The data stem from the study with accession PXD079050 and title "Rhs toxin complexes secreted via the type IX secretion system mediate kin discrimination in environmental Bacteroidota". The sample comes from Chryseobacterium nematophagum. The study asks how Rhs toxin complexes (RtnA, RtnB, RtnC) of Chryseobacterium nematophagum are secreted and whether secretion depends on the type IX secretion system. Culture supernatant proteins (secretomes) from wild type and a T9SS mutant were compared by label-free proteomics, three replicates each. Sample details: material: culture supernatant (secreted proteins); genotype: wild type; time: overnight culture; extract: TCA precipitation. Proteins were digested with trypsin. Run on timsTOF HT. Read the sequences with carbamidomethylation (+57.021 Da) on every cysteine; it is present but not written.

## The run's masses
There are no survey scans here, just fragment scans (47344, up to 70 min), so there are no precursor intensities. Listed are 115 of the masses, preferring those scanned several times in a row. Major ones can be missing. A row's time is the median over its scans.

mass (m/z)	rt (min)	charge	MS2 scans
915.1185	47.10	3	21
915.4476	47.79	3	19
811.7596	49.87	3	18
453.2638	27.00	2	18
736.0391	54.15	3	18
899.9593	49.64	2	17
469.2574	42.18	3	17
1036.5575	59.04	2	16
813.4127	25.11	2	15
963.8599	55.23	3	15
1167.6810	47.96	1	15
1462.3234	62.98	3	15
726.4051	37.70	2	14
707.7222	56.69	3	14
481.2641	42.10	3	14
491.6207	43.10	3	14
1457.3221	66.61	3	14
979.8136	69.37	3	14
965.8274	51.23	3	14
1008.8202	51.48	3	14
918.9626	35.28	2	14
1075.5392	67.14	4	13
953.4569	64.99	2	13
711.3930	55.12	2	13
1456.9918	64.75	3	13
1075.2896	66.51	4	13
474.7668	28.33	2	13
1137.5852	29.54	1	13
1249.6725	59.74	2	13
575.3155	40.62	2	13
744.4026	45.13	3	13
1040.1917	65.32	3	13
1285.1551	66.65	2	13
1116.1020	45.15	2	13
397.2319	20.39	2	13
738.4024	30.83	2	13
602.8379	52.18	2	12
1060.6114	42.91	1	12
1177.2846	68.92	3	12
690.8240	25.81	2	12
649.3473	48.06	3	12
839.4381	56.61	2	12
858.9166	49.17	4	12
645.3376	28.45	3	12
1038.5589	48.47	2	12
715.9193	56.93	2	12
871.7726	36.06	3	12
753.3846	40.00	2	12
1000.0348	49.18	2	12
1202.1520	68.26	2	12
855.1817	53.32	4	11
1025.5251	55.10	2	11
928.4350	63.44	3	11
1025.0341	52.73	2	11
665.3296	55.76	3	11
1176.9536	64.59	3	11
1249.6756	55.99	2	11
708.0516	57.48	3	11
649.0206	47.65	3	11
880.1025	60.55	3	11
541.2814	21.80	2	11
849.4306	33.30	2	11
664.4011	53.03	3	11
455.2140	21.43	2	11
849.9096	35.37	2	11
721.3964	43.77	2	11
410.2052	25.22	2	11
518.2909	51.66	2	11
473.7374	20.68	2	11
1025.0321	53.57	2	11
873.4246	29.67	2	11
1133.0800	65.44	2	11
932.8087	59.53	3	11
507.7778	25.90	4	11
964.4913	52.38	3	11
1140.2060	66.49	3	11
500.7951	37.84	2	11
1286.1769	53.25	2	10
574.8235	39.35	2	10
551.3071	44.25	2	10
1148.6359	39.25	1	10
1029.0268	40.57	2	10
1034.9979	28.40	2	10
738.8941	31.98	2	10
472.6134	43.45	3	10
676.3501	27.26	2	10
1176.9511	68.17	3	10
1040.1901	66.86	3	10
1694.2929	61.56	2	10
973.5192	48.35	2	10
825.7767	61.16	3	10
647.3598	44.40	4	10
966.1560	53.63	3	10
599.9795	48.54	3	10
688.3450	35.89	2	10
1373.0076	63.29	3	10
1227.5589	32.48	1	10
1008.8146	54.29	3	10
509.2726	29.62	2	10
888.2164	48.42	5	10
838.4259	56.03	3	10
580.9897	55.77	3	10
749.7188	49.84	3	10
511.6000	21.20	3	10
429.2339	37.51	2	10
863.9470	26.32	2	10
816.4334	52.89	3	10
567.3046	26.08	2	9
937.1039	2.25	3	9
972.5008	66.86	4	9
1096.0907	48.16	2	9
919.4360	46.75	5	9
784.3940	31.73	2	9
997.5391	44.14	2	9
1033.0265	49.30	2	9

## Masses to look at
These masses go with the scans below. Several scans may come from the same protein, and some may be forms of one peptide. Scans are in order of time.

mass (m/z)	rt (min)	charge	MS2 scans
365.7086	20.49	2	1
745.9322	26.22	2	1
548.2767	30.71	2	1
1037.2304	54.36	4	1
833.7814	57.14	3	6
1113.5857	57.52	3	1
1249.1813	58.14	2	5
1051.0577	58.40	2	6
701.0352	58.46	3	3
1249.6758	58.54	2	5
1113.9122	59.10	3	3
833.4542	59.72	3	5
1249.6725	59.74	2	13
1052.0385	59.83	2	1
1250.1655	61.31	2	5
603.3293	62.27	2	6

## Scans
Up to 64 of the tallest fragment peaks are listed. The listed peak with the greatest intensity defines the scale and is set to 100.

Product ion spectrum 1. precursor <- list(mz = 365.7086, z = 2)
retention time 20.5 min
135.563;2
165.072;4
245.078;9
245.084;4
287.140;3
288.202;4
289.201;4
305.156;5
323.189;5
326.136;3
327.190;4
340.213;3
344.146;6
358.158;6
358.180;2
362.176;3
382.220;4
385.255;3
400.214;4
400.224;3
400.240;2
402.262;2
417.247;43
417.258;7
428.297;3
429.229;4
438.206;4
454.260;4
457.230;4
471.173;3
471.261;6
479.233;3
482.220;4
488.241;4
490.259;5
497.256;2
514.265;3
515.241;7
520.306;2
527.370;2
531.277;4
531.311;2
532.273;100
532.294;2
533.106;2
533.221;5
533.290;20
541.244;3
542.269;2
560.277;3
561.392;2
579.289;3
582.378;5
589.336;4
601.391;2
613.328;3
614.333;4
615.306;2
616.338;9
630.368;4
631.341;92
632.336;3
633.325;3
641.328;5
Best match: VVDVNGK
Assignment confidence: probable
Alternatives: none in contention
From: RHS repeat protein (D1632_15390, A0A3M7L862)
Peak assignments:
400.224,y4-NH3
417.247,y4
514.265,y5-H2O
515.241,y5-NH3
532.273,y5
613.328,y6-H2O
631.341,y6

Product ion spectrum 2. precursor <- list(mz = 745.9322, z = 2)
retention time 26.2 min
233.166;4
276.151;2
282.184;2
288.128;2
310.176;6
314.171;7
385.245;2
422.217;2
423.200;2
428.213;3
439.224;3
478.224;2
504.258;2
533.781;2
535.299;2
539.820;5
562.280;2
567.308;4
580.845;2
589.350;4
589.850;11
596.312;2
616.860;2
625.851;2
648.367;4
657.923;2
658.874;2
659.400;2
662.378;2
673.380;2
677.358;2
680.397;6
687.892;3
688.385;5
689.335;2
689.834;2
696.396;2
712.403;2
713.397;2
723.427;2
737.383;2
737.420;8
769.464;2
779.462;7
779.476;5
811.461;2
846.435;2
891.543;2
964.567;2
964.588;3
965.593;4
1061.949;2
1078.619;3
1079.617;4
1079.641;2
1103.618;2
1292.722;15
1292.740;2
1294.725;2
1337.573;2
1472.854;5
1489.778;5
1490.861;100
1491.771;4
Best match: VVDVNGKVLKEYK
Assignment confidence: confident
Alternatives: none in contention
From: RHS repeat protein (D1632_15390, A0A3M7L862)
Peak assignments:
310.176,y2
314.171,b3
428.213,internal-VDVN
439.224,y3
539.820,y9²⁺
567.308,y4
580.845,y10-NH3²⁺
589.350,y10²⁺
662.378,y5-H2O
680.397,y5
687.892,y12-NH3²⁺
696.396,y12²⁺
712.403,b7
737.420,precursor-NH3²⁺
779.462,y6
811.461,b8
964.588,y8
965.593,y8 isotope
1078.619,y9
1292.722,y11
1490.861,precursor

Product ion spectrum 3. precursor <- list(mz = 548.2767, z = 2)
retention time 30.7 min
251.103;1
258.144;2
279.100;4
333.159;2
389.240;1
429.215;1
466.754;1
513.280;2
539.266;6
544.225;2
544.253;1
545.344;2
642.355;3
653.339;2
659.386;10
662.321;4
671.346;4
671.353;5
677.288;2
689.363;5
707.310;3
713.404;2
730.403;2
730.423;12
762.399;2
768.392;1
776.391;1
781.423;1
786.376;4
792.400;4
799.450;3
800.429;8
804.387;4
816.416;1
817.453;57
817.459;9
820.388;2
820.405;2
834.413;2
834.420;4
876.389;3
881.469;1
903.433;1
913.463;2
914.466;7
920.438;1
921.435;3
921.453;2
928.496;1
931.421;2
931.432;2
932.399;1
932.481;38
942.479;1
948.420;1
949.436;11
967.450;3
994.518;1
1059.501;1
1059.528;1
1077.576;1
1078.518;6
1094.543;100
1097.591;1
Best match: YDSANRLEK
Assignment confidence: confident
Alternatives: none in contention
From: RHS repeat protein (D1632_15390, A0A3M7L862)
Peak assignments:
251.103,a2
258.144,y2-H2O
279.100,b2
389.240,y3
513.280,internal-NRLE
539.266,precursor-H2O²⁺
545.344,y4
642.355,y5-NH3
659.386,y5
707.310,b6
713.404,y6-NH3
730.423,y6
792.400,a7
799.450,y7-H2O
800.429,y7-NH3
817.453,y7
820.388,b7
914.466,y8-H2O
931.432,b8-H2O
932.399,b8-NH3
932.481,y8
949.436,b8

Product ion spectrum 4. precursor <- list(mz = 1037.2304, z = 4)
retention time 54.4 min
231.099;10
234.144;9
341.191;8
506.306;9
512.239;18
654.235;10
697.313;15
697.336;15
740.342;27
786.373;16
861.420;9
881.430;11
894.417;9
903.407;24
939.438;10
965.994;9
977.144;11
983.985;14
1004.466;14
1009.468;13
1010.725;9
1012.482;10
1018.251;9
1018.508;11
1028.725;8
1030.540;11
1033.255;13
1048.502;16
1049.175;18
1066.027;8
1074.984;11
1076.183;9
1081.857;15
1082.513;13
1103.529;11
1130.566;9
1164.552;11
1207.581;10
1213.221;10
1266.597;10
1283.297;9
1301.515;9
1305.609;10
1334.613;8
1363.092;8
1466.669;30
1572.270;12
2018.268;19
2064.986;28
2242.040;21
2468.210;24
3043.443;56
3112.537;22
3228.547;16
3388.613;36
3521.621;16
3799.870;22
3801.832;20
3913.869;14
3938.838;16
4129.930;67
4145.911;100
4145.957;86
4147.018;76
Best match: SETKYDHAANIYPSATLTYDLLNGSSTEVTYDLYDSK
Assignment confidence: probable
Alternatives: none in contention
From: RHS repeat protein (D1632_15390, A0A3M7L862)
Peak assignments:
234.144,y2
512.239,y4
697.313,b12²⁺
740.342,y6
861.420,b23³⁺
903.407,y7
1004.466,y8
1081.857,b30³⁺
1103.529,y9
1266.597,b34³⁺
1572.270,y28²⁺
2242.040,b20
2468.210,b22
3043.443,b28
3388.613,b31-H2O
3521.621,b32
4145.957,precursor

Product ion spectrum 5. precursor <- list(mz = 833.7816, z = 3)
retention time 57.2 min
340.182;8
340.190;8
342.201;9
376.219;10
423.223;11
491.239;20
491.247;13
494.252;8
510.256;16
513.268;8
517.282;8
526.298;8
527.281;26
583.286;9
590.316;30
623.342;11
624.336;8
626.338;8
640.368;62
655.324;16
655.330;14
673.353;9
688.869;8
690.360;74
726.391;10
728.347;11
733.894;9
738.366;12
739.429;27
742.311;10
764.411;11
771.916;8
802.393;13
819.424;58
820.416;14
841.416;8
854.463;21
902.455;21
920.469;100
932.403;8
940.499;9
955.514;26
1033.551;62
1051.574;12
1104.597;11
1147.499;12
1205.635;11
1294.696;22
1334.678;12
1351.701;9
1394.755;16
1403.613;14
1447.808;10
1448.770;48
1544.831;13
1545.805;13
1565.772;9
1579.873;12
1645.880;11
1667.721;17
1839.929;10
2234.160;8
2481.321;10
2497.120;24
Best match: LIN[Deamidated]ANIVDTPLETAITQTVN[Deamidated]GTAK
Assignment confidence: probable
Alternatives: none in contention
From: RHS repeat protein (D1632_15390, A0A3M7L862)
Peak assignments:
340.190,internal-PLE
342.201,b3
376.219,y4
491.247,y5
510.256,b5-NH3
517.282,y10²⁺
527.281,b5
590.316,y6
623.342,b6-NH3
640.368,b6
673.353,y7-H2O
739.429,b7
764.411,y15-NH3²⁺
802.393,y8-NH3
819.424,y8
854.463,b8
902.455,y9-H2O
920.469,y9
955.514,b9
1033.551,y10
1104.597,y11
1205.635,y12
1294.696,b12
1334.678,y13
1448.770,b14-H2O
1544.831,y15
1579.873,b15
1645.880,y16

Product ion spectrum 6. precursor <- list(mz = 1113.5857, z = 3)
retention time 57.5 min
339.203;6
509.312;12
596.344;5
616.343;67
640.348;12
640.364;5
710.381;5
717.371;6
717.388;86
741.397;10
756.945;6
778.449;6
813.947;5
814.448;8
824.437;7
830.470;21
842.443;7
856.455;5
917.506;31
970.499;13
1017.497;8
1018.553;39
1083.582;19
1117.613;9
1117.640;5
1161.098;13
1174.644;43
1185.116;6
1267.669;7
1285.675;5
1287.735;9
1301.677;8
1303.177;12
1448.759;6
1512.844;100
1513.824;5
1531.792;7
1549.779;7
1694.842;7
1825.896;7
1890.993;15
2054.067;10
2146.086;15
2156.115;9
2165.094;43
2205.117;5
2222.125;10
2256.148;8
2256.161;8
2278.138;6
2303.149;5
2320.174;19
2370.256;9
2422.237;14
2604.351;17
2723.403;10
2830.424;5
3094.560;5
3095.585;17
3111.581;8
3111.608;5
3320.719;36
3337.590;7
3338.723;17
Best match: NLPALMTTQITTYTYNPQIGVTSITPTSGVR
Assignment confidence: confident
Alternatives: none in contention
From: RHS repeat protein (D1632_15390, A0A3M7L862)
Peak assignments:
339.203,internal-PQI
509.312,b5
596.344,internal-PQIGVT
616.343,y6
640.348,b6
717.388,y7
741.397,b7
813.947,y16²⁺
814.448,a8
824.437,b8-H2O
830.470,y8
842.443,b8
917.506,y9
970.499,b9
1018.553,y10
1083.582,b10
1117.613,y11
1174.644,y12
1185.116,y22²⁺
1267.669,b12-H2O
1285.675,b12
1287.735,y13
1448.759,b13
1512.844,y15
1531.792,b14-H2O
1549.779,b14
1694.842,b15-H2O
1890.993,y18
2054.067,y19
2165.094,b19
2205.117,b20-NH3
2222.125,b20
2256.148,y21
2303.149,b21-H2O
2422.237,b22
2604.351,b24-H2O
2723.403,b25
2830.424,y26
3094.560,y29-NH3
3095.585,y29-NH3 isotope
3111.608,y29
3338.723,precursor

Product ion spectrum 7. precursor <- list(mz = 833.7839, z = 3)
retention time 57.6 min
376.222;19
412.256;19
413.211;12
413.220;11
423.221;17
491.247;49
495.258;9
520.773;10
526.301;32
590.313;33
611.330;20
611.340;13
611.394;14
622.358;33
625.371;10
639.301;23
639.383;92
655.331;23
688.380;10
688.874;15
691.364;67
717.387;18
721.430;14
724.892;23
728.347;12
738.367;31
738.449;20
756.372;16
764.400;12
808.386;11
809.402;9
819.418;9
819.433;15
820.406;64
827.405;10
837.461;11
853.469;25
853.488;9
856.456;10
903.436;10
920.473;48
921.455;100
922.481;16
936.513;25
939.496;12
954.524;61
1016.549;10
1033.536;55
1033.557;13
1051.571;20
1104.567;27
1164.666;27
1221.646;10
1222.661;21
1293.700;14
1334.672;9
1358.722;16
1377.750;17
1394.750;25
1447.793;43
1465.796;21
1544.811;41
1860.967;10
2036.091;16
Best match: LINANIVDTPLETAITQTVN[Deamidated]GTAK with an M+1 precursor
Assignment confidence: probable
Alternatives: none in contention
From: RHS repeat protein (D1632_15390, A0A3M7L862)
Peak assignments:
376.222,y4
412.256,b4
413.211,internal-INAN
491.247,y5
526.301,b5
590.313,y6
622.358,b6-NH3
639.383,b6
691.364,y7
721.430,b7-NH3
738.449,b7
764.400,y15-NH3²⁺
819.418,y8
853.469,b8
903.436,y9-NH3
920.473,y9
936.513,b9-H2O
954.524,b9
1033.557,y10
1051.571,b10
1164.666,b11
1293.700,b12
1334.672,y13
1377.750,b13-NH3
1394.750,b13
1447.793,y14
1465.796,b14
1544.811,y15

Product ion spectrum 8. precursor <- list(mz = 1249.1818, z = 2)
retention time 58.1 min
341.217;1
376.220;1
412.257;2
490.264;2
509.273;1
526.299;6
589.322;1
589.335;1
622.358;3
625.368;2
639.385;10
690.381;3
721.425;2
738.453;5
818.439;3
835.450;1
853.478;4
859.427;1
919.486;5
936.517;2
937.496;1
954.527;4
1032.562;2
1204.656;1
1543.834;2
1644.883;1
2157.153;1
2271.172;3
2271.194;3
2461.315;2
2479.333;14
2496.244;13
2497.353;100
Best match: LINANIVDTPLETAITQTVNGTAK
Assignment confidence: confident
Alternatives: none in contention
From: RHS repeat protein (D1632_15390, A0A3M7L862)
Peak assignments:
341.217,b3
376.220,y4
412.257,b4
490.264,y5
509.273,b5-NH3
526.299,b5
589.335,y6
622.358,b6-NH3
639.385,b6
690.381,y7
721.425,b7-NH3
738.453,b7
818.439,y8
853.478,b8
919.486,y9
936.517,b9-H2O
937.496,b9-NH3
954.527,b9
1032.562,y10
1204.656,y12
1543.834,y15
1644.883,y16
2157.153,y21
2271.172,y22
2497.353,precursor

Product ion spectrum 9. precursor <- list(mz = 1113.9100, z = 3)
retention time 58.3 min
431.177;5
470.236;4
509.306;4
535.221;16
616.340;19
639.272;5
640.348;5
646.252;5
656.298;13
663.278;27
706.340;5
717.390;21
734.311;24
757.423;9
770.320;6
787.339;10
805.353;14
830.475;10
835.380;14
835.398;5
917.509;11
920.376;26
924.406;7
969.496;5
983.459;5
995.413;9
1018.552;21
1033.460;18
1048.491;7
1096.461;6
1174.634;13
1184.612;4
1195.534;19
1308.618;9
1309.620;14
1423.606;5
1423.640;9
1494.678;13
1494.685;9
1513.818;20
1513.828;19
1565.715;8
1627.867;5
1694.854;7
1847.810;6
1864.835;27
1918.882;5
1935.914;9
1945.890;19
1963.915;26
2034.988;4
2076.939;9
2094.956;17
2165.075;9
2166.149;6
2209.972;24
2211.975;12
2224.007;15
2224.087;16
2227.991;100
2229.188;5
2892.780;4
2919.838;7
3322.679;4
Compared with scan 6, the neutral mass is about 0.97 Da heavier. Recurring here: scan 6's b5, b6, y6, y7, y8, y9, y10 and y12. Moved by the same mass: scan 6's y15 to 1513.818.
Best match: NLPALMTTQITTYTYNPQ[Deamidated]IGVTSITPTSGVR
Assignment confidence: probable
Alternatives: none in contention
From: RHS repeat protein (D1632_15390, A0A3M7L862)
Peak assignments:
509.306,b5
616.340,y6
640.348,b6
717.390,y7
757.423,y15²⁺
830.475,y8
917.509,y9
1018.552,y10
1174.634,y12
1513.818,y15
1627.867,y16
1694.854,b15-H2O
2034.988,b18-H2O

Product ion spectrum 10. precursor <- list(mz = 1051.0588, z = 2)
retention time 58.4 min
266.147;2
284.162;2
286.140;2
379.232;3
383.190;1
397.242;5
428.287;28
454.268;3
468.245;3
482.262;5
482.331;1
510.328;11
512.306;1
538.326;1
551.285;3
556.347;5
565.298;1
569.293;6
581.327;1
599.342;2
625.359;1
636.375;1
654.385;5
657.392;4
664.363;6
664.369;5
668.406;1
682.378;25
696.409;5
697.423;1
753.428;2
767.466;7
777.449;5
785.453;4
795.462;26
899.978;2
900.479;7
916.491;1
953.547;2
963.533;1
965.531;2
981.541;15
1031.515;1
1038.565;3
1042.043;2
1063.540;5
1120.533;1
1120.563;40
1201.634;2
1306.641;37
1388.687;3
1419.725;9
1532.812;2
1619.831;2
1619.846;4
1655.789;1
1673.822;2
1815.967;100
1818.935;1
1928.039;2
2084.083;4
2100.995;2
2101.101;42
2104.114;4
Best match: DGIPVSLIWGYDQTQPIAK
Assignment confidence: confident
Alternatives: none in contention
From: RHS repeat protein (D1632_15390, A0A3M7L862)
Peak assignments:
284.162,internal-PVS
286.140,b3
383.190,b4
397.242,internal-IPVS
428.287,y4
454.268,a5
482.262,b5
510.328,internal-PVSLI
551.285,b6-H2O
556.347,y5
569.293,b6
654.385,a7
657.392,y6
664.369,b7-H2O
682.378,b7
696.409,internal-PVSLIW
767.466,a8
777.449,b8-H2O
785.453,y7
795.462,b8
899.978,y16-NH3²⁺
900.479,y8
953.547,a9
963.533,b9-H2O
981.541,b9
1038.565,b10
1042.043,precursor-H2O²⁺
1063.540,y9
1120.563,y10
1201.634,b11
1306.641,y11
1419.725,y12
1532.812,y13
1619.846,y14
1673.822,b15
1815.967,y16
2101.101,precursor

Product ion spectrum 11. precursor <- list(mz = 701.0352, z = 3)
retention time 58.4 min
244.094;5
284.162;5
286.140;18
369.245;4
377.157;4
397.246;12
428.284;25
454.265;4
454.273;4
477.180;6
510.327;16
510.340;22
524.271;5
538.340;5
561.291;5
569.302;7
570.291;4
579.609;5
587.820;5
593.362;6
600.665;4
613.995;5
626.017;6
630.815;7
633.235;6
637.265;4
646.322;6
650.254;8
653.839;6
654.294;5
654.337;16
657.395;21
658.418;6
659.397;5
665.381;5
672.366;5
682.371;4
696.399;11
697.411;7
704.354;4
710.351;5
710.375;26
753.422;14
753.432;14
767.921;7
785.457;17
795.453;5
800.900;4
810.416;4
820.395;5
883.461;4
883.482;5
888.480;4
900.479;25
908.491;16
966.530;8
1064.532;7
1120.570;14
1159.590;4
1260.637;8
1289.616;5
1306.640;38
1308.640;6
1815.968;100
The same neutral mass as scan 10, at another charge and at about the same time. Recurring here: that scan's b8, y4, y6, y7, y8, y10, y11 and y16.
Best match: DGIPVSLIWGYDQTQPIAK
Assignment confidence: confident
Alternatives: none in contention
From: RHS repeat protein (D1632_15390, A0A3M7L862)
Peak assignments:
244.094,internal-DQ
284.162,internal-PVS
286.140,b3
397.246,internal-IPVS
428.284,y4
510.327,internal-PVSLI
569.302,b6
657.395,y6
682.371,b7
710.375,y12²⁺
785.457,y7
795.453,b8
810.416,y14²⁺
883.461,y8-NH3
900.479,y8
908.491,y16²⁺
1120.570,y10
1289.616,y11-NH3
1306.640,y11
1815.968,y16

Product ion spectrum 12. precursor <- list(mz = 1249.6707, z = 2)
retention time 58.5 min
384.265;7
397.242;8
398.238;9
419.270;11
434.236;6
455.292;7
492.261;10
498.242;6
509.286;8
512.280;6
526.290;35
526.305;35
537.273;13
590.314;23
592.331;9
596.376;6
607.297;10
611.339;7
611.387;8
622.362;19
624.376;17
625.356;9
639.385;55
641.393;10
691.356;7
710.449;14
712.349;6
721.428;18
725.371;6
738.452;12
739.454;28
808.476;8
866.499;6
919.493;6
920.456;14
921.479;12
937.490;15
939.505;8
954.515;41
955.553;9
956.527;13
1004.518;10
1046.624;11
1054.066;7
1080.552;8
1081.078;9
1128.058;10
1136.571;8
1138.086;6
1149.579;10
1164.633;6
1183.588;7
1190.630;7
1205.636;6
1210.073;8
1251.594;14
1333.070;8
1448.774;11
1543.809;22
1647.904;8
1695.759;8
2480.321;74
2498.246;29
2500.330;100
Best match: not identified

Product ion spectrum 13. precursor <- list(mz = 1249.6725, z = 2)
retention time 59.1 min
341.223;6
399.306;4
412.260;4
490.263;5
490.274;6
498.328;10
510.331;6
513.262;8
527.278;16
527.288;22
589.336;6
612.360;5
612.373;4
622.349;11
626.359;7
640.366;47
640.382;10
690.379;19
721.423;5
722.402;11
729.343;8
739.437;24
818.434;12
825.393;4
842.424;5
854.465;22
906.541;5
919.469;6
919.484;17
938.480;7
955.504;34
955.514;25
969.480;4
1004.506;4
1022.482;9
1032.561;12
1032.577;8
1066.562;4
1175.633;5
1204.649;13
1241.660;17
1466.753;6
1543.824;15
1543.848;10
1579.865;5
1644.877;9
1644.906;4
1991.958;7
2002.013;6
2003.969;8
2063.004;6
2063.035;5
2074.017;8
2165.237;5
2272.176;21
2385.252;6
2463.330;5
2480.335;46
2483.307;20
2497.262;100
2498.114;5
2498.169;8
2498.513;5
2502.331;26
Compared with scan 5, the neutral mass is about 0.99 Da lighter. Shared peaks include that scan's b5, b6, b7, b8, b9 and b15. Moved by the same mass: that scan's y5 to 490.263, y6 to 589.336, y8 to 818.434, y9 to 919.484, y10 to 1032.561.
Best match: LINAN[Deamidated]IVDTPLETAITQTVNGTAK
Assignment confidence: probable
Alternatives: none in contention
From: RHS repeat protein (D1632_15390, A0A3M7L862)
Peak assignments:
341.223,b3
412.260,b4
490.263,y5
527.278,b5
589.336,y6
612.373,a6
622.349,b6-H2O
640.366,b6
690.379,y7
721.423,b7-H2O
722.402,b7-NH3
739.437,b7
818.434,y8
854.465,b8
919.484,y9
938.480,b9-NH3
955.514,b9
1032.561,y10
1204.649,y12
1466.753,b14
1543.824,y15
1579.865,b15
1644.877,y16
2272.176,y22
2385.252,y23

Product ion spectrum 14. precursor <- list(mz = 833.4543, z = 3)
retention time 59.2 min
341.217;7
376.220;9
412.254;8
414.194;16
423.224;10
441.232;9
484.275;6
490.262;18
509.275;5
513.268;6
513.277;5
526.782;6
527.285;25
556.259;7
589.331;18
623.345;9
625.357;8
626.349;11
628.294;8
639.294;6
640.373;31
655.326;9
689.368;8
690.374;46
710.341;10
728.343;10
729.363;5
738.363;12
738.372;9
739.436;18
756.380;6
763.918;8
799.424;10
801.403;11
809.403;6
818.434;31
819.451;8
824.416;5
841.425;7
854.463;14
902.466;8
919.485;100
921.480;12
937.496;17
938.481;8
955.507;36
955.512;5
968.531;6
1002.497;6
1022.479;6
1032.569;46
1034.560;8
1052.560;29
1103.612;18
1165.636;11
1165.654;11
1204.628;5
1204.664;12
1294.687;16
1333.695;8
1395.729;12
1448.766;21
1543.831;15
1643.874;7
The same neutral mass as scan 13, in a different charge state and at about the same time. Shared peaks include that scan's y5, y6, y7, y8, y9, y10, y12 and y15.
Best match: LINAN[Deamidated]IVDTPLETAITQTVNGTAK
Assignment confidence: probable
Alternatives: none in contention
From: RHS repeat protein (D1632_15390, A0A3M7L862)
Peak assignments:
341.217,b3
376.220,y4
412.254,b4
441.232,internal-TPLE
490.262,y5
509.275,b5-H2O
527.285,b5
589.331,y6
623.345,b6-NH3
625.357,internal-PLETAI
640.373,b6
690.374,y7
739.436,b7
763.918,y15-NH3²⁺
801.403,y8-NH3
818.434,y8
854.463,b8
902.466,y9-NH3
919.485,y9
921.480,y18-NH3²⁺
937.496,b9-H2O
938.481,b9-NH3
955.507,b9
1032.569,y10
1034.560,b10-H2O
1052.560,b10
1103.612,y11
1165.654,b11
1204.664,y12
1294.687,b12
1333.695,y13
1395.729,b13
1448.766,b14-H2O
1543.831,y15

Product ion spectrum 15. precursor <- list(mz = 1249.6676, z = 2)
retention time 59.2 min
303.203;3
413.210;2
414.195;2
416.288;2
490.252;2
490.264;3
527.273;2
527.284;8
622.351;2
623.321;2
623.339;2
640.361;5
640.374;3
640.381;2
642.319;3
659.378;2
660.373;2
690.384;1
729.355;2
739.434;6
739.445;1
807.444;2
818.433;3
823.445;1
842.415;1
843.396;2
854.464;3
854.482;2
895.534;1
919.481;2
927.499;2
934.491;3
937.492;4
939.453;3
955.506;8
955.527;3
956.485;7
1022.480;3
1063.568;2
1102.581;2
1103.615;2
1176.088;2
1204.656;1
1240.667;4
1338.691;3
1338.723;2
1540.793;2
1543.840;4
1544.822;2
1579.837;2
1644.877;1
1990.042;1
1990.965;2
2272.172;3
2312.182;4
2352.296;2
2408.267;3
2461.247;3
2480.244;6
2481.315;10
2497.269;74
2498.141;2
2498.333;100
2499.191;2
Same precursor as scan 13 and at about the same time. A modification may sit on another residue here, which would move the fragments between the two sites. The peaks in common include scan 13's y5, y7, y8, y9, y12, y15, y16 and y22.
Best match: LIN[Deamidated]ANIVDTPLETAITQTVNGTAK
Assignment confidence: possible
Alternatives: LINAN[Deamidated]IVDTPLETAITQTVNGTAK [possible]
Localization is not certain.
From: RHS repeat protein (D1632_15390, A0A3M7L862)
Peak assignments for the first candidate:
490.264,y5
527.284,b5
622.351,b6-H2O
623.339,b6-NH3
640.361,b6
690.384,y7
739.434,b7
818.433,y8
854.464,b8
919.481,y9
937.492,b9-H2O
955.506,b9
1103.615,y11
1204.656,y12
1240.667,precursor-H2O²⁺
1543.840,y15
1579.837,b15
1644.877,y16
2272.172,y22
2498.333,precursor

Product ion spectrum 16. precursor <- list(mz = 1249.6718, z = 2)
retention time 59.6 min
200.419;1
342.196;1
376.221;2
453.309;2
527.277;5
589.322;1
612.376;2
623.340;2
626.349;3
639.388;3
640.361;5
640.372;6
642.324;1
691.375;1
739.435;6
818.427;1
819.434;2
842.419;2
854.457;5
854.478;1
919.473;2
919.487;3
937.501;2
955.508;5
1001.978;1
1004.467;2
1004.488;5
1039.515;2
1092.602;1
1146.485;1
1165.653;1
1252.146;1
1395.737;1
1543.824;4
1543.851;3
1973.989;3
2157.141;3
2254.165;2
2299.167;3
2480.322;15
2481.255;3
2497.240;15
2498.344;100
The same precursor as scan 13 and at about the same time. A modification may sit on another residue here, which would move the fragments between the two sites. Shared peaks include scan 13's b6, b7, b8, b9, y6, y8, y9 and y15.
Best match: LIN[Deamidated]ANIVDTPLETAITQTVNGTAK
Assignment confidence: probable
Alternatives: none in contention
From: RHS repeat protein (D1632_15390, A0A3M7L862)
Peak assignments:
342.196,b3
376.221,y4
527.277,b5
589.322,y6
623.340,b6-NH3
640.361,b6
739.435,b7
818.427,y8
854.457,b8
919.487,y9
937.501,b9-H2O
955.508,b9
1165.653,b11
1395.737,b13
1543.824,y15
2157.141,y21
2254.165,y22-H2O

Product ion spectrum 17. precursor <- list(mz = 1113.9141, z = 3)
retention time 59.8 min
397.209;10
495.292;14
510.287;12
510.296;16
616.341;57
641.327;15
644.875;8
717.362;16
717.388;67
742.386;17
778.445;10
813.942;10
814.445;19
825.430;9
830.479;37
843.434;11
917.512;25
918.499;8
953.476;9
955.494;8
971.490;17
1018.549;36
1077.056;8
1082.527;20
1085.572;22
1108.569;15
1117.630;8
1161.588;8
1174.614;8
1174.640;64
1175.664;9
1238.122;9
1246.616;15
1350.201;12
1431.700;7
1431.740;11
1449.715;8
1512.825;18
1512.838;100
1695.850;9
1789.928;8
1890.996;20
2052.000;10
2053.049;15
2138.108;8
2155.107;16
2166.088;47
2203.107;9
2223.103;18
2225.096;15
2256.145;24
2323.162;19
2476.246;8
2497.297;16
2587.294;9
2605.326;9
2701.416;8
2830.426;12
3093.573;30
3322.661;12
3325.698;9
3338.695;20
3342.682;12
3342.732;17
The same precursor as scan 9. A modification may sit on another residue here, which would move the fragments between the two sites. Recurring here: that scan's y6, y7, y8, y9, y10 and y12.
Best match: N[Deamidated]LPALMTTQITTYTYNPQIGVTSITPTSGVR
Assignment confidence: probable
Alternatives: none in contention
From: RHS repeat protein (D1632_15390, A0A3M7L862)
Peak assignments:
397.209,b4
495.292,internal-PQIGV
510.296,b5
616.341,y6
641.327,b6
717.388,y7
742.386,b7
813.942,y16²⁺
814.445,y16²⁺ isotope
825.430,b8-H2O
830.479,y8
843.434,b8
917.512,y9
953.476,b9-H2O
971.490,b9
1018.549,y10
1117.630,y11
1174.640,y12
1350.201,y25²⁺
1431.700,b13-H2O
1449.715,b13
1512.838,y15
1695.850,b15-H2O
1789.928,y17
1890.996,y18
2138.108,y20-NH3
2155.107,y20
2166.088,b19
2223.103,b20
2256.145,y21
2497.297,y23
2605.326,b24-H2O
2830.426,y26
3093.573,y29-H2O

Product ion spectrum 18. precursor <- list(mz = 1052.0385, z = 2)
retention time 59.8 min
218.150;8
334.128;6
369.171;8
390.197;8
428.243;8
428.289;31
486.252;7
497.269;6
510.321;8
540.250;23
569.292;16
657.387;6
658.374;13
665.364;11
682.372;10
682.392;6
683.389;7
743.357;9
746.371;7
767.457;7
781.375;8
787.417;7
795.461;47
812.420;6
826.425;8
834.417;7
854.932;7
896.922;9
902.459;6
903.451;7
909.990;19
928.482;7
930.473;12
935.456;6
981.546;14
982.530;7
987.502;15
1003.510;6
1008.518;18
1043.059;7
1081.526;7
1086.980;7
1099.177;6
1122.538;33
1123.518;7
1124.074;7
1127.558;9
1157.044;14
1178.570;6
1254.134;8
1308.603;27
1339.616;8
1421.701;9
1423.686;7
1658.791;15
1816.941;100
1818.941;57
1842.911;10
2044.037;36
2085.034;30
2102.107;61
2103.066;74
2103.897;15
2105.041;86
Against scan 10, this peptide measures about 1.96 Da heavier. The peaks in common include that scan's b6, b7, b8, b9 and y4. Shifted by that mass: that scan's y7 to 787.417, y8 to 902.459, y10 to 1122.538, y11 to 1308.603, y12 to 1421.701.
Best match: DGIPVSLIWGYDQ[Deamidated]TQ[Deamidated]PIAK
Assignment confidence: confident
Alternatives: none in contention
From: RHS repeat protein (D1632_15390, A0A3M7L862)
Peak assignments:
218.150,y2
428.289,y4
569.292,b6
658.374,y6
682.372,b7
787.417,y7
795.461,b8
902.459,y8
981.546,b9
1122.538,y10
1308.603,y11
1421.701,y12
1658.791,b15-NH3
2103.066,precursor

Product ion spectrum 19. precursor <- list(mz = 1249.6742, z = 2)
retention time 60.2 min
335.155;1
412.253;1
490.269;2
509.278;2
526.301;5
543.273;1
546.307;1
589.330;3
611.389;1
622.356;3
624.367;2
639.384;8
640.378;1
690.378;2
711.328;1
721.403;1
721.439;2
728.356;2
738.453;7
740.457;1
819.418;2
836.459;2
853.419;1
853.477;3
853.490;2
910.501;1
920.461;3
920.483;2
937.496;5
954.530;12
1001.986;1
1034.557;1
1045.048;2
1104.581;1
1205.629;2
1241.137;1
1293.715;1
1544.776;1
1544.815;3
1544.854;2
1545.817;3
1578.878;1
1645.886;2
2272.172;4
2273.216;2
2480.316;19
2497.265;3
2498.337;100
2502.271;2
Same precursor as scan 13. A modification may sit on another residue here, which would move the fragments between the two sites. The peaks in common include that scan's b4, y5, y6, y7 and y22.
Best match: LINANIVDTPLETAITQ[Deamidated]TVNGTAK
Assignment confidence: confident
Alternatives: none in contention
From: RHS repeat protein (D1632_15390, A0A3M7L862)
Peak assignments:
412.253,b4
490.269,y5
509.278,b5-NH3
526.301,b5
589.330,y6
611.389,a6
622.356,b6-NH3
639.384,b6
690.378,y7
738.453,b7
819.418,y8
836.459,b8-NH3
853.477,b8
920.461,y9
937.496,b9-NH3
954.530,b9
1034.557,b10-NH3
1104.581,y11
1205.629,y12
1241.137,precursor-NH3²⁺
1293.715,b12
1544.815,y15
1545.817,y15 isotope
1578.878,b15
1645.886,y16
2272.172,y22
2498.337,precursor

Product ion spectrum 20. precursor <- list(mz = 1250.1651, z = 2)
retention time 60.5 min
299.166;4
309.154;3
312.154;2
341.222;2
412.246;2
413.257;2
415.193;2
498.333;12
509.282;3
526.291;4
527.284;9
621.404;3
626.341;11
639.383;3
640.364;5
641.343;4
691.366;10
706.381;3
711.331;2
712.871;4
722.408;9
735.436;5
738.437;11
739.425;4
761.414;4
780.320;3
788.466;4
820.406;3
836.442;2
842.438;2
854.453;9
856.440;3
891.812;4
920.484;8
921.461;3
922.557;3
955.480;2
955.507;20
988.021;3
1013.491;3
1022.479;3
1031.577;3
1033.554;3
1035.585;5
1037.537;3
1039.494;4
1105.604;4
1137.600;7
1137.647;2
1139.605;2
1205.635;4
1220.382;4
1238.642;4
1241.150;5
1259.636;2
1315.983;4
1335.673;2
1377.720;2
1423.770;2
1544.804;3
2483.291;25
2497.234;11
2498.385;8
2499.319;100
The same neutral mass as scan 5, in a different charge state, but 3 min later. A modification may sit on another residue here, which would move the fragments between the two sites. The peaks in common include scan 5's b6, b7, b8, b9, y9, y10, y12 and y15.
Best match: LINAN[Deamidated]IVDTPLETAITQTVN[Deamidated]GTAK
Assignment confidence: likely
Alternatives: LIN[Deamidated]ANIVDTPLETAITQTVN[Deamidated]GTAK [unlikely]
Localization is not certain.
From: RHS repeat protein (D1632_15390, A0A3M7L862)
Peak assignments for the first candidate:
341.222,b3
509.282,b5-H2O
527.284,b5
640.364,b6
691.366,y7
722.408,b7-NH3
739.425,b7
836.442,b8-H2O
854.453,b8
920.484,y9
921.461,y18-H2O²⁺
955.507,b9
1033.554,y10
1205.635,y12
1241.150,precursor-H2O²⁺
1377.720,b13-H2O
1544.804,y15
2499.319,precursor

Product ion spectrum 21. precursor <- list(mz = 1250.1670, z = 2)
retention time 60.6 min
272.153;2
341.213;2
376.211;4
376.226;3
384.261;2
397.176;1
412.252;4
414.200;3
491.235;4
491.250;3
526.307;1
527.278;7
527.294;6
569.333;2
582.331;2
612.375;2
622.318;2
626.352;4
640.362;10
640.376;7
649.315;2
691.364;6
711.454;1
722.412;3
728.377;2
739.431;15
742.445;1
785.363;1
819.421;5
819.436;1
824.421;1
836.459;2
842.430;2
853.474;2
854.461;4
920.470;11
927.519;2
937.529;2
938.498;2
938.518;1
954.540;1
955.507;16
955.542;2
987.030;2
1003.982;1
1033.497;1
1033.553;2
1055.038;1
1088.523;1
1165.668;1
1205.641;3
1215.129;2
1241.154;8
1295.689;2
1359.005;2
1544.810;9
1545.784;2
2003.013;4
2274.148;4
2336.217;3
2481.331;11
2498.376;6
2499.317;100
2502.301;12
Same neutral mass as scan 5, at another charge, but 3 min later. A modification may sit on another residue here, which would move the fragments between the two sites. The peaks in common include scan 5's b9, y4, y5, y8, y9, y10, y12 and y15.
Best match: LINAN[Deamidated]IVDTPLETAITQTVN[Deamidated]GTAK
Assignment confidence: confident
Alternatives: none in contention
From: RHS repeat protein (D1632_15390, A0A3M7L862)
Peak assignments:
341.213,b3
376.226,y4
384.261,a4
412.252,b4
414.200,internal-INAN[Deamidated]
491.250,y5
527.278,b5
612.375,a6
640.362,b6
691.364,y7
722.412,b7-NH3
739.431,b7
819.421,y8
836.459,b8-H2O
854.461,b8
920.470,y9
927.519,a9
938.498,b9-NH3
955.507,b9
987.030,y19²⁺
1033.553,y10
1165.668,b11
1205.641,y12
1241.154,precursor-H2O²⁺
1544.810,y15
2336.217,b23-NH3
2499.317,precursor

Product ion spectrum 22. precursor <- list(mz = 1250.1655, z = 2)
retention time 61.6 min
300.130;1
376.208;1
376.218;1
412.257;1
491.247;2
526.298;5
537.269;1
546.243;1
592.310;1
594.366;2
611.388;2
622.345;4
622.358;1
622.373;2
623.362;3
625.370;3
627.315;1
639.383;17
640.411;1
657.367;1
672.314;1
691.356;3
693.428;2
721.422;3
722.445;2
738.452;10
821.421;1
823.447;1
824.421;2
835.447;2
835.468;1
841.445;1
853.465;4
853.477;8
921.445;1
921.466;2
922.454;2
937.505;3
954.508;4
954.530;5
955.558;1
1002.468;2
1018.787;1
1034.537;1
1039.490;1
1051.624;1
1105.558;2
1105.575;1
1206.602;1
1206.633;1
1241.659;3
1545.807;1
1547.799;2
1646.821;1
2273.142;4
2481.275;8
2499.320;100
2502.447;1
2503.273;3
Same precursor as scan 21. A modification may sit on another residue here, which would move the fragments between the two sites. Recurring here: scan 21's b4, y4, y5 and y7.
Best match: LINANIVDTPLETAITQ[Deamidated]TVN[Deamidated]GTAK
Assignment confidence: probable
Alternatives: none in contention
From: RHS repeat protein (D1632_15390, A0A3M7L862)
Peak assignments:
300.130,internal-NAN
376.218,y4
412.257,b4
491.247,y5
526.298,b5
611.388,a6
622.358,b6-NH3
639.383,b6
691.356,y7
721.422,b7-NH3
738.452,b7
835.468,b8-H2O
853.477,b8
921.445,y9
922.454,y18-NH3²⁺
937.505,b9-NH3
954.530,b9
1034.537,y10
1105.575,y11
1206.633,y12
1241.659,precursor-NH3²⁺
1545.807,y15
1646.821,y16
2273.142,y22
2499.320,precursor

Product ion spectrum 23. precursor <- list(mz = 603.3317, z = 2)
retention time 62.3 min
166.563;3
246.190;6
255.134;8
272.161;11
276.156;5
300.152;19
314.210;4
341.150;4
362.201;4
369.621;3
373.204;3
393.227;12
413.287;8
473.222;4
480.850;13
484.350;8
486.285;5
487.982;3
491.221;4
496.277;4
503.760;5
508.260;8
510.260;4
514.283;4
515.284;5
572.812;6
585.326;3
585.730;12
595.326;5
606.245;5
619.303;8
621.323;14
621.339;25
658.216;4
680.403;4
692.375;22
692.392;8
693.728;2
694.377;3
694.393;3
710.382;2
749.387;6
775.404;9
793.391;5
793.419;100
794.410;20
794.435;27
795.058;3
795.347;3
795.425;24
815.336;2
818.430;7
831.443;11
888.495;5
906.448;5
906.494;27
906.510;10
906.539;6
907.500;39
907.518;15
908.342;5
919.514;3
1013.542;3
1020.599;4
Best match: N[Deamidated]ALITALDAFR
Assignment confidence: confident
Alternatives: none in contention
From: RHS repeat protein (D1632_15390, A0A3M7L862)
Peak assignments:
272.161,a3
300.152,b3
393.227,y3
491.221,y4-NH3
496.277,b5-H2O
508.260,y4
514.283,b5
585.326,b6
621.339,y5
680.403,b7-H2O
692.375,y6
775.404,y7-H2O
793.419,y7
795.425,b8-H2O
888.495,y8-H2O
906.510,y8
1013.542,b10-H2O

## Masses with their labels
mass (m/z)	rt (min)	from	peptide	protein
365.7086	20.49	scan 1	VVDVNGK	RHS repeat protein (A0A3M7L862)
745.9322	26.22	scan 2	VVDVNGKVLKEYK	RHS repeat protein (A0A3M7L862)
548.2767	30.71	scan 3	YDSANRLEK	RHS repeat protein (A0A3M7L862)
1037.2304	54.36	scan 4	SETKYDHAANIYPSATLTYDLLNGSSTEVTYDLYDSK	RHS repeat protein (A0A3M7L862)
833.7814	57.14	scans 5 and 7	LIN[Deamidated]ANIVDTPLETAITQTVN[Deamidated]GTAK	RHS repeat protein (A0A3M7L862)
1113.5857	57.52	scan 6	NLPALMTTQITTYTYNPQIGVTSITPTSGVR	RHS repeat protein (A0A3M7L862)
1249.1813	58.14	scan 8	LINANIVDTPLETAITQTVNGTAK	RHS repeat protein (A0A3M7L862)
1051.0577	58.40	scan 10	DGIPVSLIWGYDQTQPIAK	RHS repeat protein (A0A3M7L862)
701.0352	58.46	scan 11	DGIPVSLIWGYDQTQPIAK	RHS repeat protein (A0A3M7L862)
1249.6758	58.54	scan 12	no label	-
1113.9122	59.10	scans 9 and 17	N[Deamidated]LPALMTTQITTYTYNPQIGVTSITPTSGVR	RHS repeat protein (A0A3M7L862)
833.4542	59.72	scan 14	LINAN[Deamidated]IVDTPLETAITQTVNGTAK	RHS repeat protein (A0A3M7L862)
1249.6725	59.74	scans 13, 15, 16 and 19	LINANIVDTPLETAITQ[Deamidated]TVNGTAK	RHS repeat protein (A0A3M7L862)
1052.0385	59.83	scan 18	DGIPVSLIWGYDQ[Deamidated]TQ[Deamidated]PIAK	RHS repeat protein (A0A3M7L862)
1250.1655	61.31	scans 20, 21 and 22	LINAN[Deamidated]IVDTPLETAITQTVN[Deamidated]GTAK	RHS repeat protein (A0A3M7L862)
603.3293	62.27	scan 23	N[Deamidated]ALITALDAFR	RHS repeat protein (A0A3M7L862)

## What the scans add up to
- Scans 1, 2, 3, 4, 5, 6, 7, 8, 9, 10, 11, 13, 14, 15, 16, 17, 18, 19, 20, 21, 22 and 23: 8 peptides of RHS repeat protein (D1632_15390, A0A3M7L862). These scans cover residues 817-840, 845-881, 891-909, 942-983 and 988-1009 of its 1014 residues.